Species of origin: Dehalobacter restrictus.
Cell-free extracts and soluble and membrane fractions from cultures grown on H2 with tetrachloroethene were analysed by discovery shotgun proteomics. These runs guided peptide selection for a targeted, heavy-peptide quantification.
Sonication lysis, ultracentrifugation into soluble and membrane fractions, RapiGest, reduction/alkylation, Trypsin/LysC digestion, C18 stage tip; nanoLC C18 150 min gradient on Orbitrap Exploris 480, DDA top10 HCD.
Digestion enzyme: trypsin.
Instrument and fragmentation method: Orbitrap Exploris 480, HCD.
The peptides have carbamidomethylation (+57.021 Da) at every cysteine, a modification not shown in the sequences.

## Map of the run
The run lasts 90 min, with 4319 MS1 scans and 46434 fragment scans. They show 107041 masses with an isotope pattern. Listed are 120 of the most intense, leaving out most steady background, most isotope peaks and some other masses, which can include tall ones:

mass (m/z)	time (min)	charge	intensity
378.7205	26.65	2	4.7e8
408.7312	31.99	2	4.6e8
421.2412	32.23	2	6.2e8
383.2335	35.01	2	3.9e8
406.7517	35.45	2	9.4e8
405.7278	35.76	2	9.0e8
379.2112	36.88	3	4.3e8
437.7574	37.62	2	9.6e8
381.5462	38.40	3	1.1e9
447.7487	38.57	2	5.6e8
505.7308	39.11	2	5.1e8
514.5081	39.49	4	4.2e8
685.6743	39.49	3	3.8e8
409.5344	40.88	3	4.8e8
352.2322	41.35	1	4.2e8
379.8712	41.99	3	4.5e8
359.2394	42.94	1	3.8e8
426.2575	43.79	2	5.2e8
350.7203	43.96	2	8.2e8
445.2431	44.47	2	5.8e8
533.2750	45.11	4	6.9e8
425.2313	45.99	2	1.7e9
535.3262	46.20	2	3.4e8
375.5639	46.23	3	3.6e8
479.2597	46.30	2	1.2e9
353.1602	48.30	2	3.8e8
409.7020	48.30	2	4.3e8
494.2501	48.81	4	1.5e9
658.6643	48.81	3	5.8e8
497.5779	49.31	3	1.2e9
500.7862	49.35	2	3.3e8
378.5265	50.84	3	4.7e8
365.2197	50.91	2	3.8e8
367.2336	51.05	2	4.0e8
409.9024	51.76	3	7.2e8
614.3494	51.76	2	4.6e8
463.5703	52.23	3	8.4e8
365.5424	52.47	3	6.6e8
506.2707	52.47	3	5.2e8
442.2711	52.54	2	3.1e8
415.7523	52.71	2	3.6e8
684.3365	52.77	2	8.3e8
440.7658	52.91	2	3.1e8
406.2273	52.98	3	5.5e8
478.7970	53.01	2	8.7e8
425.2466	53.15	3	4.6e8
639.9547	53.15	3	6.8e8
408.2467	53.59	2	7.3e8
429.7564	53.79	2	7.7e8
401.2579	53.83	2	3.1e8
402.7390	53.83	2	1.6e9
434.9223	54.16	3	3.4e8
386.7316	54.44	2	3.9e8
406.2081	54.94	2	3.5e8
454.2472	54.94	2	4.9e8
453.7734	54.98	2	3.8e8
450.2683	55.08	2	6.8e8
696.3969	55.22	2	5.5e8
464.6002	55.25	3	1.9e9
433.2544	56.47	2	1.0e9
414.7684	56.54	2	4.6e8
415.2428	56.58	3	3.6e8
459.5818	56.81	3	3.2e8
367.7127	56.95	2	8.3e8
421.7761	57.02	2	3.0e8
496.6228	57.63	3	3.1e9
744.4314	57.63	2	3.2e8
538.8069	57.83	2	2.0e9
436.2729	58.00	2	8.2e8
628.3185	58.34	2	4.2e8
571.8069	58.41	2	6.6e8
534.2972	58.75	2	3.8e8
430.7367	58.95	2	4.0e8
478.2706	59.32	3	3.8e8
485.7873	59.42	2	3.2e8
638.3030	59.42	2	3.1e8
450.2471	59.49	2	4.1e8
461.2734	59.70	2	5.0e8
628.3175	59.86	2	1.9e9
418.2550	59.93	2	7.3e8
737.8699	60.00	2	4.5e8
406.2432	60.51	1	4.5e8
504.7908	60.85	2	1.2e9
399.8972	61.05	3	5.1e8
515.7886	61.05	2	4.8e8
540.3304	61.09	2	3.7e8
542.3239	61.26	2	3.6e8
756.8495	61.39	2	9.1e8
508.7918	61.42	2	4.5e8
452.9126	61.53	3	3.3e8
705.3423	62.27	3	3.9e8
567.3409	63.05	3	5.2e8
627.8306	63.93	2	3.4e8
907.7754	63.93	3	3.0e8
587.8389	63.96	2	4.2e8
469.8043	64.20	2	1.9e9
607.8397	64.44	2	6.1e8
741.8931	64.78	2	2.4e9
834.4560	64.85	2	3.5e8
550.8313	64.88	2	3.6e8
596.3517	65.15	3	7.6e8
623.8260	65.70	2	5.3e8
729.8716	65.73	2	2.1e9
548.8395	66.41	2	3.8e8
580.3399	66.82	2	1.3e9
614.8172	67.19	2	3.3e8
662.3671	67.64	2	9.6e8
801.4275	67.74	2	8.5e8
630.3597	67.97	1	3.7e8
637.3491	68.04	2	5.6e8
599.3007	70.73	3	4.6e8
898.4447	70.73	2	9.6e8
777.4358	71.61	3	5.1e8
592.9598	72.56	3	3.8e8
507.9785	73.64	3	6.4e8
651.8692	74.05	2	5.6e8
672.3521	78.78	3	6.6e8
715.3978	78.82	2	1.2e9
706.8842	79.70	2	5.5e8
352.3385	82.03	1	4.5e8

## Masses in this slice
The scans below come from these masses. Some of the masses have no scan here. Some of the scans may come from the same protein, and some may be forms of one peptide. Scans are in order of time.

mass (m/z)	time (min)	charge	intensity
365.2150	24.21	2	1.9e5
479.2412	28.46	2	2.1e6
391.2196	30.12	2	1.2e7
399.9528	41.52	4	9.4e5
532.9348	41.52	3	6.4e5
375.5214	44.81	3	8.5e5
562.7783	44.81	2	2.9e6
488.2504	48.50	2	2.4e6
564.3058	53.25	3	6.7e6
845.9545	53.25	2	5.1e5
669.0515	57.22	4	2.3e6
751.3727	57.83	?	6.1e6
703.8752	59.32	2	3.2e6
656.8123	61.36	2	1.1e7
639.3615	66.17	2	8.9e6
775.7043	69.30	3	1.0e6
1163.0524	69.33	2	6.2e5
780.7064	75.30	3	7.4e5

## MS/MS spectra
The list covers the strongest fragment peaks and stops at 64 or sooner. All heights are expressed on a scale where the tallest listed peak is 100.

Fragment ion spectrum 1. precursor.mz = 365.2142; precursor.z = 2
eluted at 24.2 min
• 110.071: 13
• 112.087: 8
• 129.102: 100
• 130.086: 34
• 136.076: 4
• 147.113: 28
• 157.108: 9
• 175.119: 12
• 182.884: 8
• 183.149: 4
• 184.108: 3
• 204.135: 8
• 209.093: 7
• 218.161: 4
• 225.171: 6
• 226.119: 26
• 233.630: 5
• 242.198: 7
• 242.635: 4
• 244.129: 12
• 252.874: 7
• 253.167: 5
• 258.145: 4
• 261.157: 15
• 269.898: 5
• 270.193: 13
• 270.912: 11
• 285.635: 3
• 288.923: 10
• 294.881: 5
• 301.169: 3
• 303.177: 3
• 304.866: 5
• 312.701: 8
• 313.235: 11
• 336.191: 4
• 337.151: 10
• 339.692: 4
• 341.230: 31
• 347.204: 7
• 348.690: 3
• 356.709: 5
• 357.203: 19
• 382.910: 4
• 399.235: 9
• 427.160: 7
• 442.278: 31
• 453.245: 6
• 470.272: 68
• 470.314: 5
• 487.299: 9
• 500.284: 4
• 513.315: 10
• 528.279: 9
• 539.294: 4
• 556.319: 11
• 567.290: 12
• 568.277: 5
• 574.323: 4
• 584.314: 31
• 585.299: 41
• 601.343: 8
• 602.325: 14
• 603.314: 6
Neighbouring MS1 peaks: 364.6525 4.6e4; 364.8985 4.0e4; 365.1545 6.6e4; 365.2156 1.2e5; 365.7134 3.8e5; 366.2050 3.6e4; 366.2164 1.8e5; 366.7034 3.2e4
Labelled peaks: -
Top candidate: no confident match

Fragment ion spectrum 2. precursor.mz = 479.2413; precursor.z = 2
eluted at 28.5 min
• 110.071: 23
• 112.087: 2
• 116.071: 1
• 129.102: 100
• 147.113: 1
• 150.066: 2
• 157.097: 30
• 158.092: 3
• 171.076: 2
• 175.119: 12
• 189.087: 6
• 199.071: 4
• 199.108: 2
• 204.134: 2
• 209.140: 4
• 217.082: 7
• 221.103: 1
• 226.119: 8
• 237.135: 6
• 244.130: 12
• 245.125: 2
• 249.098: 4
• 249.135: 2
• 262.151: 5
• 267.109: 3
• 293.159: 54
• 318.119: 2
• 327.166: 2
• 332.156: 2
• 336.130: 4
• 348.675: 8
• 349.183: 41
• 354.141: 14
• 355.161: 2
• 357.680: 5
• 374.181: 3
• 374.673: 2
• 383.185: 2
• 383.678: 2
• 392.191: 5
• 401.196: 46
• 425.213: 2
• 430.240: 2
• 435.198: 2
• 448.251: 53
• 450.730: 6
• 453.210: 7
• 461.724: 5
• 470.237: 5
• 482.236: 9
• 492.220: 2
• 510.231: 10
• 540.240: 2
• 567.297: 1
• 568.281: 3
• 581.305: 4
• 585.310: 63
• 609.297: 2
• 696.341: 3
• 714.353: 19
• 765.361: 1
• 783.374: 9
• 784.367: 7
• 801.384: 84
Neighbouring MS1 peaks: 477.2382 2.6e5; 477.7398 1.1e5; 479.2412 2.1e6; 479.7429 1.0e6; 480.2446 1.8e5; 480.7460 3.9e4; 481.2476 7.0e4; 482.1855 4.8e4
Labelled peaks: {"y1": 175.119, "y2": 262.151, "y3": 349.183, "y4": 448.251, "y5": 585.310, "y5^2+": 293.159, "y6": 714.353, "y6^2+": 357.680, "y7": 801.384, "y7^2+": 401.196, "y8^2+": 450.730, "b2": 157.097, "b3": 244.130, "b5": 510.231, "b6": 609.297, "y1-17": 158.092, "y2-17": 245.125, "y3-17": 332.156, "y4-18": 430.240, "y5-18": 567.297, "y5-17": 568.281, "b3-18": 226.119, "b4-18": 355.161, "b5-18": 492.220, "a2": 129.102, "a5": 482.236, "a6": 581.305, "prec-18^2+": 470.237, "internal SE-28": 189.087, "internal SE-18": 199.071, "internal HV-28": 209.140, "internal SE": 217.082, "internal HV": 237.135, "internal EH-18": 249.098, "internal EH": 267.109, "internal SEH-18": 336.130, "internal SEH": 354.141, "internal VSEH": 453.210, "imm(H)": 110.071, "imm(R-17)": 112.087}
Top candidate: GVSEHVSSR - very strong
Source protein: Phosphopentomutase (deoB, A0A857DIV3)

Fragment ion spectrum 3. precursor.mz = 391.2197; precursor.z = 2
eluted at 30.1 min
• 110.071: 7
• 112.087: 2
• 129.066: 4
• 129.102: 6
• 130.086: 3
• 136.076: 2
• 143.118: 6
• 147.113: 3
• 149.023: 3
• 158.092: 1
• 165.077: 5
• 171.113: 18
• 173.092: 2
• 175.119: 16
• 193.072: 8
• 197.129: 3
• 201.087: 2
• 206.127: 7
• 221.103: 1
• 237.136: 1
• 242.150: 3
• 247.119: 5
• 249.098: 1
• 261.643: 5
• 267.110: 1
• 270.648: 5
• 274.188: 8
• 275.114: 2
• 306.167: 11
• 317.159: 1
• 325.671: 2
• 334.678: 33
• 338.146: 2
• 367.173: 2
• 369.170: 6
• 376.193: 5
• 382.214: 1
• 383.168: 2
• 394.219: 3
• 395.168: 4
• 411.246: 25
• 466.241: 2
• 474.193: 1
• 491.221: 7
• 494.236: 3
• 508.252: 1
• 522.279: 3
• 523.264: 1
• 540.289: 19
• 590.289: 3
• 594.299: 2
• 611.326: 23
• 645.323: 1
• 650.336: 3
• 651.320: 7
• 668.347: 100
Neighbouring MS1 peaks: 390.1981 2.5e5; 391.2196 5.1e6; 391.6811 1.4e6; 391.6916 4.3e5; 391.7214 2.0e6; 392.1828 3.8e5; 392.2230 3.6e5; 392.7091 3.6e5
Labelled peaks: {"y1": 175.119, "y2": 274.188, "y3": 411.246, "y4": 540.289, "y4^2+": 270.648, "y5": 611.326, "y5^2+": 306.167, "y6": 668.347, "y6^2+": 334.678, "b2": 171.113, "b3": 242.150, "b5": 508.252, "y1-17": 158.092, "y3-17": 394.219, "y4-18": 522.279, "y4-17": 523.264, "y4-18^2+": 261.643, "y5-17": 594.299, "y6-18": 650.336, "y6-17": 651.320, "y6-18^2+": 325.671, "a2": 143.118, "prec-18^2+": 382.214, "internal GA": 129.066, "internal AE-28": 173.092, "internal AE": 201.087, "internal HV": 237.136, "internal EH-18": 249.098, "internal EH": 267.110, "internal AEH": 338.146, "internal GAEH": 395.168, "imm(H)": 110.071, "imm(R-17)": 112.087}
Top candidate: LGAEHVR - very strong
Source protein: Phosphopentomutase (deoB, A0A857DIV3)

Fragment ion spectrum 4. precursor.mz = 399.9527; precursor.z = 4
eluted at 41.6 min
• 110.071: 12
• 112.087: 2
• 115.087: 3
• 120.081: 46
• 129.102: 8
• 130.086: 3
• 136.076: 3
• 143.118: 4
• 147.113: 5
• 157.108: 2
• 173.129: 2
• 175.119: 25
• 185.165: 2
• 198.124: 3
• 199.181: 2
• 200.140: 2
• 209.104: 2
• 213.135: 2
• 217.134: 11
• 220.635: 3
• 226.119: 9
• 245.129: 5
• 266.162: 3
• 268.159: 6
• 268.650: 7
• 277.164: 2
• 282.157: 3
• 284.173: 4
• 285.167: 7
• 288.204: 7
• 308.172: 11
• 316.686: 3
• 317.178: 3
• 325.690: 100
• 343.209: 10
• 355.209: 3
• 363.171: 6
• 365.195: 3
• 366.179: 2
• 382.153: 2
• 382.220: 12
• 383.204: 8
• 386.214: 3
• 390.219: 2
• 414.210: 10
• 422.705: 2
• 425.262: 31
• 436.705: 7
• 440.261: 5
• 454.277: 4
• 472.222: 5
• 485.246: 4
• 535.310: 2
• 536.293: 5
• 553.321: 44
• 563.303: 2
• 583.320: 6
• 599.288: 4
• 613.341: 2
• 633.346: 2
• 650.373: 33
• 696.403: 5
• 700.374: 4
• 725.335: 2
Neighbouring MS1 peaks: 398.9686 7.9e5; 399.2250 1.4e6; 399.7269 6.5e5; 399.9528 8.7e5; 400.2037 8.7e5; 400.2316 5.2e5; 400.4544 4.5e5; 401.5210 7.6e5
Labelled peaks: {"y1": 175.119, "y3": 343.209, "y4": 440.261, "y4^2+": 220.635, "b6": 725.335, "b6^2+": 363.171, "b7^2+": 436.705, "b8^2+": 472.222, "y1-18": 157.108, "y9-18^2+": 485.246, "imm(H)": 110.071, "imm(R-17)": 112.087, "imm(F)": 120.081}
Top candidate: TTNRHDFAVDPPAR - strong
Source protein: Phosphopentomutase (deoB, A0A857DIV3)

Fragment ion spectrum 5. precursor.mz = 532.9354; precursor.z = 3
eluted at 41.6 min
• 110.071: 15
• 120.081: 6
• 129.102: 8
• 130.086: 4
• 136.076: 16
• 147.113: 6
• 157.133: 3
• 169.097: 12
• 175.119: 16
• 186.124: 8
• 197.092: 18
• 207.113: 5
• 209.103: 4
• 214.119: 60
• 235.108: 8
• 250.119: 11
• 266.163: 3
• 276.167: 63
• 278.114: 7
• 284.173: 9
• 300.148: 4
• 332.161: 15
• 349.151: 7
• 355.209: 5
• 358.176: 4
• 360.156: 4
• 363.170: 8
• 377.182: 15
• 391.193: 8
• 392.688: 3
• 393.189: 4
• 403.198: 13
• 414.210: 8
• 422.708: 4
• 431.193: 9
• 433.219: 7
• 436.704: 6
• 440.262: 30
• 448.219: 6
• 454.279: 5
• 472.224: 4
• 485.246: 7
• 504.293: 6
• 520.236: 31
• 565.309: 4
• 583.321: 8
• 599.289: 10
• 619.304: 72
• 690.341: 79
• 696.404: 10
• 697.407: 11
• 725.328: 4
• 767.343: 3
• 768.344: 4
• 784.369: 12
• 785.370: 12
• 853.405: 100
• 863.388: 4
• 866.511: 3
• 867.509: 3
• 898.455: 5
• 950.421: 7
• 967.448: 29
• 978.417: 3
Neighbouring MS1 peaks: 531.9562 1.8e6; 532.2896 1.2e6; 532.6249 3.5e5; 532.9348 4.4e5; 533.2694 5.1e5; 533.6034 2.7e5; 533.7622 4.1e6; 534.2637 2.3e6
Same neutral mass as scan 4, in a different charge state and at about the same time. Shared peaks include scan 4's b6, b6^2+, b7^2+, b8^2+, y1 and y4.
Labelled peaks: {"y1": 175.119, "y4": 440.262, "b6": 725.328, "b6^2+": 363.170, "b7^2+": 436.704, "b8^2+": 472.224, "y9-18^2+": 485.246, "imm(H)": 110.071, "imm(F)": 120.081}
Top candidate: TTNRHDFAVDPPAR - strong
Source protein: Phosphopentomutase (deoB, A0A857DIV3)
Likely co-fragmented peptide: RQEANQGLIEVAHK, 3+, precursor 531.62. Ions: y1 147.113, y2 284.173, y3 355.209, b3 414.210, y4 454.279, y5 583.321, b5 599.289, y6 696.404, b7 784.369, y8 866.511

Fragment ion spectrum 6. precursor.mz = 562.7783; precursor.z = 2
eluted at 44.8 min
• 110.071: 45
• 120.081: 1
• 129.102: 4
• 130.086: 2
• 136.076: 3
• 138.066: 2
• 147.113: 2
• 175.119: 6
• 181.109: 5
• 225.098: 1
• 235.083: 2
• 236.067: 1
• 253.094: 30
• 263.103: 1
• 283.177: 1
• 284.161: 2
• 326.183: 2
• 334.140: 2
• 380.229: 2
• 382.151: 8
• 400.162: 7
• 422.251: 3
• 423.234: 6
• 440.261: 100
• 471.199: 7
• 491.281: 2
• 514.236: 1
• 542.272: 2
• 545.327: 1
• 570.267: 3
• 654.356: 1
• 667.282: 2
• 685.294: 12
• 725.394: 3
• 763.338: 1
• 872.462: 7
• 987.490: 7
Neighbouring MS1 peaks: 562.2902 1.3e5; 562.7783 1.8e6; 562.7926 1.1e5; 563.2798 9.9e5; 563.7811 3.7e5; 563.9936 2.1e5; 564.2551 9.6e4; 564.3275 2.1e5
Compared with scan 4, this peptide measures about 472.24 Da lighter. Shared peaks include scan 4's y1 and y4. Shifted by that mass: that scan's b6 to 253.094 (b2 here).
Labelled peaks: {"y1": 175.119, "y4": 440.261, "y6": 654.356, "y7": 725.394, "y8": 872.462, "y9": 987.490, "b2": 253.094, "b3": 400.162, "b4": 471.199, "b5": 570.267, "b6": 685.294, "y3-17": 326.183, "y4-18": 422.251, "y4-17": 423.234, "b2-18": 235.083, "b3-18": 382.151, "b6-18": 667.282, "a2": 225.098, "a5": 542.272, "internal DF": 263.103, "internal DFA": 334.140, "imm(H)": 110.071, "imm(F)": 120.081}
Top candidate: HDFAVDPPAR - very strong
Source protein: Phosphopentomutase (deoB, A0A857DIV3)

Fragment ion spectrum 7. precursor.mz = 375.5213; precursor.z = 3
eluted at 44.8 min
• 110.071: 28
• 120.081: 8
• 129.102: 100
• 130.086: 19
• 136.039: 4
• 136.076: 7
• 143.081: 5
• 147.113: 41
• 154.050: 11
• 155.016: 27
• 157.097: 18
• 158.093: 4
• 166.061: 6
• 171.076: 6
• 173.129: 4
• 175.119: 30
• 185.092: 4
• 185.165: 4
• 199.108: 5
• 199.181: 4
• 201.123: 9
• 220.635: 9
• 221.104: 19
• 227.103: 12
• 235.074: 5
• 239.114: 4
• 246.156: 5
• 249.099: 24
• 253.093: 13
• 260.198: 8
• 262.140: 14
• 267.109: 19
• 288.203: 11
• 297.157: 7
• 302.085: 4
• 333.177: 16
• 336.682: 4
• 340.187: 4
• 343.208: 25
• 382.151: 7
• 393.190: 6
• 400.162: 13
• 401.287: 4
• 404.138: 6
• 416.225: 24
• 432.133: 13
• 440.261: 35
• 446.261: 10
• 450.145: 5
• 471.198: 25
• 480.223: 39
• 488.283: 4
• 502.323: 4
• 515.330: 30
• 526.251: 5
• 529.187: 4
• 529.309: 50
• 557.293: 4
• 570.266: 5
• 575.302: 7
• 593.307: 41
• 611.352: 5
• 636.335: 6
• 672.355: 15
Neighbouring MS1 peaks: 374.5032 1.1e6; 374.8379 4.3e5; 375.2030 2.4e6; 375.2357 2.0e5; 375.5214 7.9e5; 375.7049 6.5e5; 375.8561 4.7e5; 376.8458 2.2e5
Same neutral mass as scan 6, in a different charge state and at about the same time. Recurring here: that scan's b2, b3, b4, b5, y1 and y4.
Labelled peaks: {"y1": 175.119, "y2": 246.156, "y3": 343.208, "y4": 440.261, "y4^2+": 220.635, "b2": 253.093, "b3": 400.162, "b4": 471.198, "b5": 570.266, "y1-17": 158.093, "b3-18": 382.151, "imm(H)": 110.071, "imm(F)": 120.081}
Top candidate: HDFAVDPPAR - very strong
Source protein: Phosphopentomutase (deoB, A0A857DIV3)

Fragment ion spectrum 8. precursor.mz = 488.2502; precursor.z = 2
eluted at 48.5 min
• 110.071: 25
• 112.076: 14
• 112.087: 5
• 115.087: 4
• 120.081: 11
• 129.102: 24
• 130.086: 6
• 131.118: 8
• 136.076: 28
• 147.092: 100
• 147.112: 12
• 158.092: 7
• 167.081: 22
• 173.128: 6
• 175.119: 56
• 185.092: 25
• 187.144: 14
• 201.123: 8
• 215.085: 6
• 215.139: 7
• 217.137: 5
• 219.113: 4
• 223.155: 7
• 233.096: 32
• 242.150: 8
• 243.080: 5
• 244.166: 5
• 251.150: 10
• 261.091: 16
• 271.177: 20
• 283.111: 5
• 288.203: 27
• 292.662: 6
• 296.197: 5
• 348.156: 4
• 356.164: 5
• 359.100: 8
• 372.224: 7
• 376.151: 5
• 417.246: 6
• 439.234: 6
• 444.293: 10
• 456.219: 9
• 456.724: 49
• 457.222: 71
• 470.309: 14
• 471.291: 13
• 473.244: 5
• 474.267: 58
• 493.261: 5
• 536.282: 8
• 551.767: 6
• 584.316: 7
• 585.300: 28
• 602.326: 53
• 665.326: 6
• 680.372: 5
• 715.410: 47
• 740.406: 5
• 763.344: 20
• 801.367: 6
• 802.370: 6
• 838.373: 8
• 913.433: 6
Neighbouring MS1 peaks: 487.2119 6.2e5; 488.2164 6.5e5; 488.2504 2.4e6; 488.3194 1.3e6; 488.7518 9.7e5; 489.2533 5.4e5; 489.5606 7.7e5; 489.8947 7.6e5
Labelled peaks: {"y1": 175.119, "y2": 288.203, "y3": 417.246, "y4": 474.267, "y5": 602.326, "y6": 715.410, "b2": 261.091, "y1-17": 158.092, "y2-17": 271.177, "y5-18": 584.316, "y5-17": 585.300, "y5-18^2+": 292.662, "b2-18": 243.080, "b3-18": 356.164, "a2": 233.096, "imm(R-17)": 112.087}
Top candidate: EMLQGELR - very strong
Source protein: Phosphopentomutase (deoB, A0A857DIV3)

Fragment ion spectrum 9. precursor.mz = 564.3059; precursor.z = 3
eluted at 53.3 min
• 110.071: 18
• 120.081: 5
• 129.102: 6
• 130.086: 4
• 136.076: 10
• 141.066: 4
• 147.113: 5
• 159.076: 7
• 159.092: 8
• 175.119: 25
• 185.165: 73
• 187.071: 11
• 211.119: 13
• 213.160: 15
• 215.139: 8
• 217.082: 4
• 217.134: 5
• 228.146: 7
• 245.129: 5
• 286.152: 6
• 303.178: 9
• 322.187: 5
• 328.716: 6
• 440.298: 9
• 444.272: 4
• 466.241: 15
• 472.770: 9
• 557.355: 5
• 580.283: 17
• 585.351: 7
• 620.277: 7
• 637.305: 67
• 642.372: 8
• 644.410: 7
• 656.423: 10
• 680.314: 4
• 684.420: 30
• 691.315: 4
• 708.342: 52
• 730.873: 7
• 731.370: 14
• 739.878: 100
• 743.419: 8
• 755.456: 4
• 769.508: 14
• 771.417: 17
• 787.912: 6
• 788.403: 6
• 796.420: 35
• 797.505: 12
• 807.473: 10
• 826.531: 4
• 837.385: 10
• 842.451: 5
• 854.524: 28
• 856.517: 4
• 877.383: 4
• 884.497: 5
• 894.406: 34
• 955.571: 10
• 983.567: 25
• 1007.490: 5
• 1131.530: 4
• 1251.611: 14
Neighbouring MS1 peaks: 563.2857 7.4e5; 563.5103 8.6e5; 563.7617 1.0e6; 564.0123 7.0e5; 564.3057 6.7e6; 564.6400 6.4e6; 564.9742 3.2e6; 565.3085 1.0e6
Labelled peaks: {"y1": 175.119, "y2": 303.178, "y3": 466.241, "y4": 580.283, "y5": 637.305, "y6": 708.342, "y7": 837.385, "y8": 894.406, "y9": 1007.490, "y11": 1251.611, "y13^2+": 739.878, "y14^2+": 796.420, "b2": 213.160, "b4": 440.298, "b6": 684.420, "b7": 797.505, "b8": 854.524, "b9": 983.567, "y2-17": 286.152, "y5-17": 620.277, "y6-17": 691.315, "y8-17": 877.383, "y13-18^2+": 730.873, "y13-17^2+": 731.370, "y14-17^2+": 787.912, "a2": 185.165, "a6": 656.423, "a7": 769.508, "a8": 826.531, "a9": 955.571, "internal GE-28": 159.076, "internal GE": 187.071, "internal PF-28": 217.134, "internal AR": 228.146, "internal PF": 245.129, "imm(F)": 120.081, "imm(Y)": 136.076}
Top candidate: VIARPFLGEAGNYQR - very strong
Source protein: Phosphopentomutase (deoB, A0A857DIV3)

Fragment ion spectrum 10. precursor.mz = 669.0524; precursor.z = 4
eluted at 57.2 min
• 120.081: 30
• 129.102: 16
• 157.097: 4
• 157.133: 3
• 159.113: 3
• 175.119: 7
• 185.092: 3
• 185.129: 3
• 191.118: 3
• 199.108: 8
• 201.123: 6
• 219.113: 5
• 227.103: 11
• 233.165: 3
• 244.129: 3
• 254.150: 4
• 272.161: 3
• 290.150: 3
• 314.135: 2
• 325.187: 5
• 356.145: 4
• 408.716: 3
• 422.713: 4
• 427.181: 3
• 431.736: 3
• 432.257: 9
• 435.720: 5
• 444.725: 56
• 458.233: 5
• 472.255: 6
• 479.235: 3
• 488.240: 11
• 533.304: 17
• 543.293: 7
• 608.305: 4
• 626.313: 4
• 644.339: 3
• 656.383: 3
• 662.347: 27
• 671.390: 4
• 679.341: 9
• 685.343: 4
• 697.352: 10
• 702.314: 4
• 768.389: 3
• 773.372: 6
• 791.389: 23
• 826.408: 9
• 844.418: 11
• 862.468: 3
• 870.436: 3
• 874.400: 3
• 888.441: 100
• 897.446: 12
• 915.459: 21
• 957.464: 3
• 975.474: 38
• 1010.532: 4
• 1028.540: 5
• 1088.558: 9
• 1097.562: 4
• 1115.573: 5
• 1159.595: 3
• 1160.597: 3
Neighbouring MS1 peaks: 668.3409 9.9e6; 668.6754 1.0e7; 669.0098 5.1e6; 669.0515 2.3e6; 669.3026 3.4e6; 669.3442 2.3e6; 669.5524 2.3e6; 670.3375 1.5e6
Labelled peaks: -
Top candidate: no peptide assigned
Seems to contain ions of: EDKPGVAFALSPEETGTVR, 3+, precursor 668.34. Ions: y1 175.119, y4 432.257, y5 533.304, b6 626.313, y6 662.347, b7 697.352, y7 791.389, b8 844.418, y8 888.441, b9 915.459, y9 975.474, b10 1028.540, y10 1088.558, b11 1115.573, y11 1159.595

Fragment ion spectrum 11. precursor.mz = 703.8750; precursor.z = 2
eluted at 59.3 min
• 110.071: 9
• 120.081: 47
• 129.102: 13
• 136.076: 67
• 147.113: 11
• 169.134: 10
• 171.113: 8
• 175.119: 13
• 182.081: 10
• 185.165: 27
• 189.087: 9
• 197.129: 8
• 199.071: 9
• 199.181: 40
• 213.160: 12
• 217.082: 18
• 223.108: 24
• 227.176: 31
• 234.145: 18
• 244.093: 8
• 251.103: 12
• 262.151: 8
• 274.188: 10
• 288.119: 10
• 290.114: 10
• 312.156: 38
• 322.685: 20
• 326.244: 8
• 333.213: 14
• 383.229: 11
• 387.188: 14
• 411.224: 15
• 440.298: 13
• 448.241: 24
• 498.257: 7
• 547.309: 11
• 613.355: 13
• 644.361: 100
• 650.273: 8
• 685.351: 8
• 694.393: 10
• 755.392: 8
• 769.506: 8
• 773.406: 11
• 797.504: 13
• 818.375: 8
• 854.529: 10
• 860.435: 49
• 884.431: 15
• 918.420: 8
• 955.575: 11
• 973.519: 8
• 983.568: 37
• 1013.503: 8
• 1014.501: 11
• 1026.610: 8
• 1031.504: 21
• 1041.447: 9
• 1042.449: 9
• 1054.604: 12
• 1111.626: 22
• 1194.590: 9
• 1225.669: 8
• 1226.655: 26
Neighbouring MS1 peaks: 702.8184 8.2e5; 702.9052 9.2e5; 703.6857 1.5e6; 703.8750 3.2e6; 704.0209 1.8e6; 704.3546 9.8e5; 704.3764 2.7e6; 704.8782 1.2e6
Against scan 9, the neutral mass is about 284.16 Da lighter. The peaks in common include scan 9's b2, b4, b7, b8 and b9. Shifted by that mass: scan 9's y3 to 182.081 (y1 here).
Labelled peaks: {"y1": 182.081, "y11": 1194.590, "b2": 213.160, "b4": 440.298, "b7": 797.504, "b8": 854.529, "b9": 983.568, "b10": 1054.604, "b11": 1111.626, "b12": 1225.669, "b11-18^2+": 547.309, "a2": 185.165, "a7": 769.506, "a9": 955.575, "a10": 1026.610, "imm(F)": 120.081, "imm(Y)": 136.076}
Top candidate: VIARPFLGEAGNY - very strong
Source protein: Phosphopentomutase (deoB, A0A857DIV3)

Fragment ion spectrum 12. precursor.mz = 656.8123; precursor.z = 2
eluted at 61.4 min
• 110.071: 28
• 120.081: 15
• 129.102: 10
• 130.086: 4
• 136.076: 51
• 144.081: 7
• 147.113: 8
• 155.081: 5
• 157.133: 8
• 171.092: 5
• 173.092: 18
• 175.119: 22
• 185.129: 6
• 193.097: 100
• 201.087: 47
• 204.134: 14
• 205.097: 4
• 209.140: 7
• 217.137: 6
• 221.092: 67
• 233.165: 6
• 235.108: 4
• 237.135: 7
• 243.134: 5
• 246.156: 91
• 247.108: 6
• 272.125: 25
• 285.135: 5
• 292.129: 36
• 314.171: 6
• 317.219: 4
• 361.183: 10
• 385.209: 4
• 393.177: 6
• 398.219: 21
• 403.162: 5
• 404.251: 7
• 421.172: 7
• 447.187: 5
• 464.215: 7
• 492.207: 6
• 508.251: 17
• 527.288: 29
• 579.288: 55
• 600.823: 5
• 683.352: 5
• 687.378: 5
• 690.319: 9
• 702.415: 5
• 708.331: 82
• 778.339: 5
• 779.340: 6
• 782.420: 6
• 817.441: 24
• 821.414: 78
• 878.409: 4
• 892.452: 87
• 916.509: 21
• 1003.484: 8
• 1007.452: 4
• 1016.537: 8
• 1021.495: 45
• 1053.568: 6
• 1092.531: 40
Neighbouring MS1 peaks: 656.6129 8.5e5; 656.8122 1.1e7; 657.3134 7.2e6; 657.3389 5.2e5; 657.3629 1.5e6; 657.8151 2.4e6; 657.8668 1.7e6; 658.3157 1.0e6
Labelled peaks: {"y1": 175.119, "y2": 246.156, "y3": 361.183, "y4": 508.251, "y5": 579.288, "y6": 708.331, "y7": 821.414, "y8": 892.452, "y9": 1021.495, "y10": 1092.531, "b2": 221.092, "b3": 292.129, "b4": 421.172, "b5": 492.207, "y6-18": 690.319, "y9-18": 1003.484, "b4-18": 403.162, "a2": 193.097, "a4": 393.177, "a5": 464.215, "internal AL-28": 157.133, "internal AE-28": 173.092, "internal AL": 185.129, "internal AE": 201.087, "internal YA": 235.108, "internal LE": 243.134, "internal AEA": 272.125, "internal EAL": 314.171, "internal AEAL": 385.209, "imm(F)": 120.081, "imm(Y)": 136.076}
Top candidate: GYAEALEAFDAR - very strong
Source protein: Phosphopentomutase (deoB, A0A857DIV3)

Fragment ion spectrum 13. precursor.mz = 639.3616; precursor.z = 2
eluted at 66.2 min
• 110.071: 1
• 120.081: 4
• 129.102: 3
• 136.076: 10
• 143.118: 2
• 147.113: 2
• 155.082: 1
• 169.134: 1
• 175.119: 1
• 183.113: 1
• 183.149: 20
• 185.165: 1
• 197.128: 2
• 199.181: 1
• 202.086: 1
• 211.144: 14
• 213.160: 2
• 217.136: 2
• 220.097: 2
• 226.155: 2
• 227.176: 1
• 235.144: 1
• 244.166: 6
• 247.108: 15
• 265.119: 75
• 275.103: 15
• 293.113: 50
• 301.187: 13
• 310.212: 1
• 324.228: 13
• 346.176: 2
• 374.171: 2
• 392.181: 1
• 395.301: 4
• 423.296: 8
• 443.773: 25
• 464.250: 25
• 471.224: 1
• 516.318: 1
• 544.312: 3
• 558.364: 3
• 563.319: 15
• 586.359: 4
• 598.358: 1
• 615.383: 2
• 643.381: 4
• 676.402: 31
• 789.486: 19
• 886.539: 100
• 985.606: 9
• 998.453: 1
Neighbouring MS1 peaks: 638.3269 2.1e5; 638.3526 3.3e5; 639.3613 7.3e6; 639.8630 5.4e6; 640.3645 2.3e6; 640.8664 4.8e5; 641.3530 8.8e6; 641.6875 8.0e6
Labelled peaks: {"y1": 147.113, "y2": 244.166, "y3": 301.187, "y4": 464.250, "y5": 563.319, "y6": 676.402, "y7": 789.486, "y8": 886.539, "y8^2+": 443.773, "y9": 985.606, "b2": 293.113, "b3": 392.181, "y1-18": 129.102, "y2-18": 226.155, "b2-18": 275.103, "b3-18": 374.171, "b4-18": 471.224, "a2": 265.119, "internal GP": 155.082, "internal VP-28": 169.134, "internal PL-28": 183.149, "internal LV-28": 185.165, "internal VP": 197.128, "internal LL-28": 199.181, "internal PL": 211.144, "internal LV": 213.160, "internal LL": 227.176, "internal VPL": 310.212, "internal PLL": 324.228, "internal VPLL": 423.296, "internal PLLVY": 586.359, "internal PLLVYG": 643.381, "imm(Y)": 136.076}
Top candidate: EYVPLLVYGPK - very strong
Source protein: Phosphopentomutase (deoB, A0A857DIV3)

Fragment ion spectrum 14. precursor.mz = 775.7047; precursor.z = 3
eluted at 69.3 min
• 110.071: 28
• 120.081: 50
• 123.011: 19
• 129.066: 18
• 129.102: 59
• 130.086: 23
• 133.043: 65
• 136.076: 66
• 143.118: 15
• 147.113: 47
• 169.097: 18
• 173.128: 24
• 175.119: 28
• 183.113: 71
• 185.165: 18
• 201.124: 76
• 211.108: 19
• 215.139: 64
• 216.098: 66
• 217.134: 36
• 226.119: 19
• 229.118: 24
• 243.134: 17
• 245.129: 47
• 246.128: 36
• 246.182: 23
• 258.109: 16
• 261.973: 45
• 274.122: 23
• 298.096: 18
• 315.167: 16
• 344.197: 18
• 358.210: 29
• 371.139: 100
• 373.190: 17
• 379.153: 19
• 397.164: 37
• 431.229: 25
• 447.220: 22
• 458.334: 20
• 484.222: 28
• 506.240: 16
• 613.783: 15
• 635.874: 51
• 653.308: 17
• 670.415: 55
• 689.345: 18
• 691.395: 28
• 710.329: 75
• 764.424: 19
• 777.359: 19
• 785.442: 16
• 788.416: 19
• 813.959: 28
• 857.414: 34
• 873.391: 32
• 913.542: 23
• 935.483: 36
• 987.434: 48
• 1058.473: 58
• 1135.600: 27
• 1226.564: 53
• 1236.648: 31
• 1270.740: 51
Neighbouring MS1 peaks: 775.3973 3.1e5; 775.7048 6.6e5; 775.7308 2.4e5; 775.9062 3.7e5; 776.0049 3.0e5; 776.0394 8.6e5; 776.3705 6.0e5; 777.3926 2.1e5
Labelled peaks: {"y1": 175.119, "y4": 506.240, "y5": 653.308, "y6": 710.329, "y7": 873.391, "y8": 987.434, "y9": 1058.473, "y11": 1226.564, "y11^2+": 613.783, "b2": 243.134, "a2": 215.139, "internal PFV": 344.197, "internal IPF": 358.210, "internal PFVS": 431.229, "imm(F)": 120.081, "imm(Y)": 136.076}
Top candidate: EIPFVSPQSNPAANYGFMAER - strong
Source protein: Phosphopentomutase (deoB, A0A857DIV3)
Likely co-fragmented peptide: TNVTSLFVELGQDK, 2+, precursor 775.91. Ions: y1 147.113, b2 216.098, b3 315.167, y4 447.220, y6 689.345, y7 788.416, y8 935.483, y10 1135.600, y11 1236.648

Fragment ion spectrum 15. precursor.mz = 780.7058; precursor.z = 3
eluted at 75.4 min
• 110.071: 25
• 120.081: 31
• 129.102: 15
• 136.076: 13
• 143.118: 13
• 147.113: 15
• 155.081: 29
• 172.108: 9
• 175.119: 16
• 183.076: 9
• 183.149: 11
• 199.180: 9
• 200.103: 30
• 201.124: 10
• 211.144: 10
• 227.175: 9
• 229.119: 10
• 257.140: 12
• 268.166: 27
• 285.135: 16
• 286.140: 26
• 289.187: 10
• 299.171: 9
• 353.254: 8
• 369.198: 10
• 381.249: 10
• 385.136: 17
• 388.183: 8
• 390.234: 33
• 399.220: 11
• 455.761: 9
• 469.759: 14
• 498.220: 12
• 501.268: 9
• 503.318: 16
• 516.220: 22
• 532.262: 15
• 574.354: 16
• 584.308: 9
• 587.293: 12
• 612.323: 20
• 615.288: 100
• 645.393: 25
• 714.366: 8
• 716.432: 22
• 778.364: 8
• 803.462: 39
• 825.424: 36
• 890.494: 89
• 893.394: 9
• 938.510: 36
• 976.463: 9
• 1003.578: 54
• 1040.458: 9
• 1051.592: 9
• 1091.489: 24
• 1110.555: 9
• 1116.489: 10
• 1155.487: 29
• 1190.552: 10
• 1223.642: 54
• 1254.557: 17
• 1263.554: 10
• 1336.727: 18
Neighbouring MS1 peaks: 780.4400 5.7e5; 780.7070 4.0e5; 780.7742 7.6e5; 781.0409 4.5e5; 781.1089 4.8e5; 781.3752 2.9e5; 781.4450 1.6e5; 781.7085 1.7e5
Labelled peaks: {"y1": 175.119, "y3": 369.198, "y4": 532.262, "y6": 778.364, "y7": 893.394, "y8": 1040.458, "y9": 1155.487, "y10": 1254.557, "b4": 385.136, "b5": 498.220, "y6-64": 714.366, "y8-64": 976.463, "y9-64": 1091.489, "y10-64": 1190.552, "imm(H)": 110.071, "imm(F)": 120.081, "imm(Y)": 136.076}
Top candidate: DDPGLIFTNLVDFDM[Oxidation]VYGHR - very strong
Source protein: Phosphopentomutase (deoB, A0A857DIV3)

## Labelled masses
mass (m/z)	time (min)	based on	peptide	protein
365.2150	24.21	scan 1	no label	-
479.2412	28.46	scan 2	GVSEHVSSR	deoB
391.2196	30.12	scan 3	LGAEHVR	deoB
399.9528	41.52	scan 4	TTNRHDFAVDPPAR	deoB
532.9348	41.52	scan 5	TTNRHDFAVDPPAR	deoB
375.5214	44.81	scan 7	HDFAVDPPAR	deoB
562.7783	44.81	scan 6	HDFAVDPPAR	deoB
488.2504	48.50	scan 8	EMLQGELR	deoB
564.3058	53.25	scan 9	VIARPFLGEAGNYQR	deoB
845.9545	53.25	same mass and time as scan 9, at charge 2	VIARPFLGEAGNYQR	deoB
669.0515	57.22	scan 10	no label	-
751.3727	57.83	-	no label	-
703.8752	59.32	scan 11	VIARPFLGEAGNY	deoB
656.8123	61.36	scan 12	GYAEALEAFDAR	deoB
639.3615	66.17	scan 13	EYVPLLVYGPK	deoB
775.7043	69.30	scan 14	EIPFVSPQSNPAANYGFMAER	deoB
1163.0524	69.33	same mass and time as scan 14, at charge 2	EIPFVSPQSNPAANYGFMAER	deoB
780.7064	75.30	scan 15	DDPGLIFTNLVDFDM[Oxidation]VYGHR	deoB

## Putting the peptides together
- Scans 2, 3, 4, 5, 6, 7, 8, 9, 11, 12, 13, 14 and 15: 11 peptides of Phosphopentomutase (deoB, A0A857DIV3). These scans cover residues 56-76, 136-142, 179-186, 190-218, 245-253, 269-288, 293-304 and 338-348 of its 394 residues.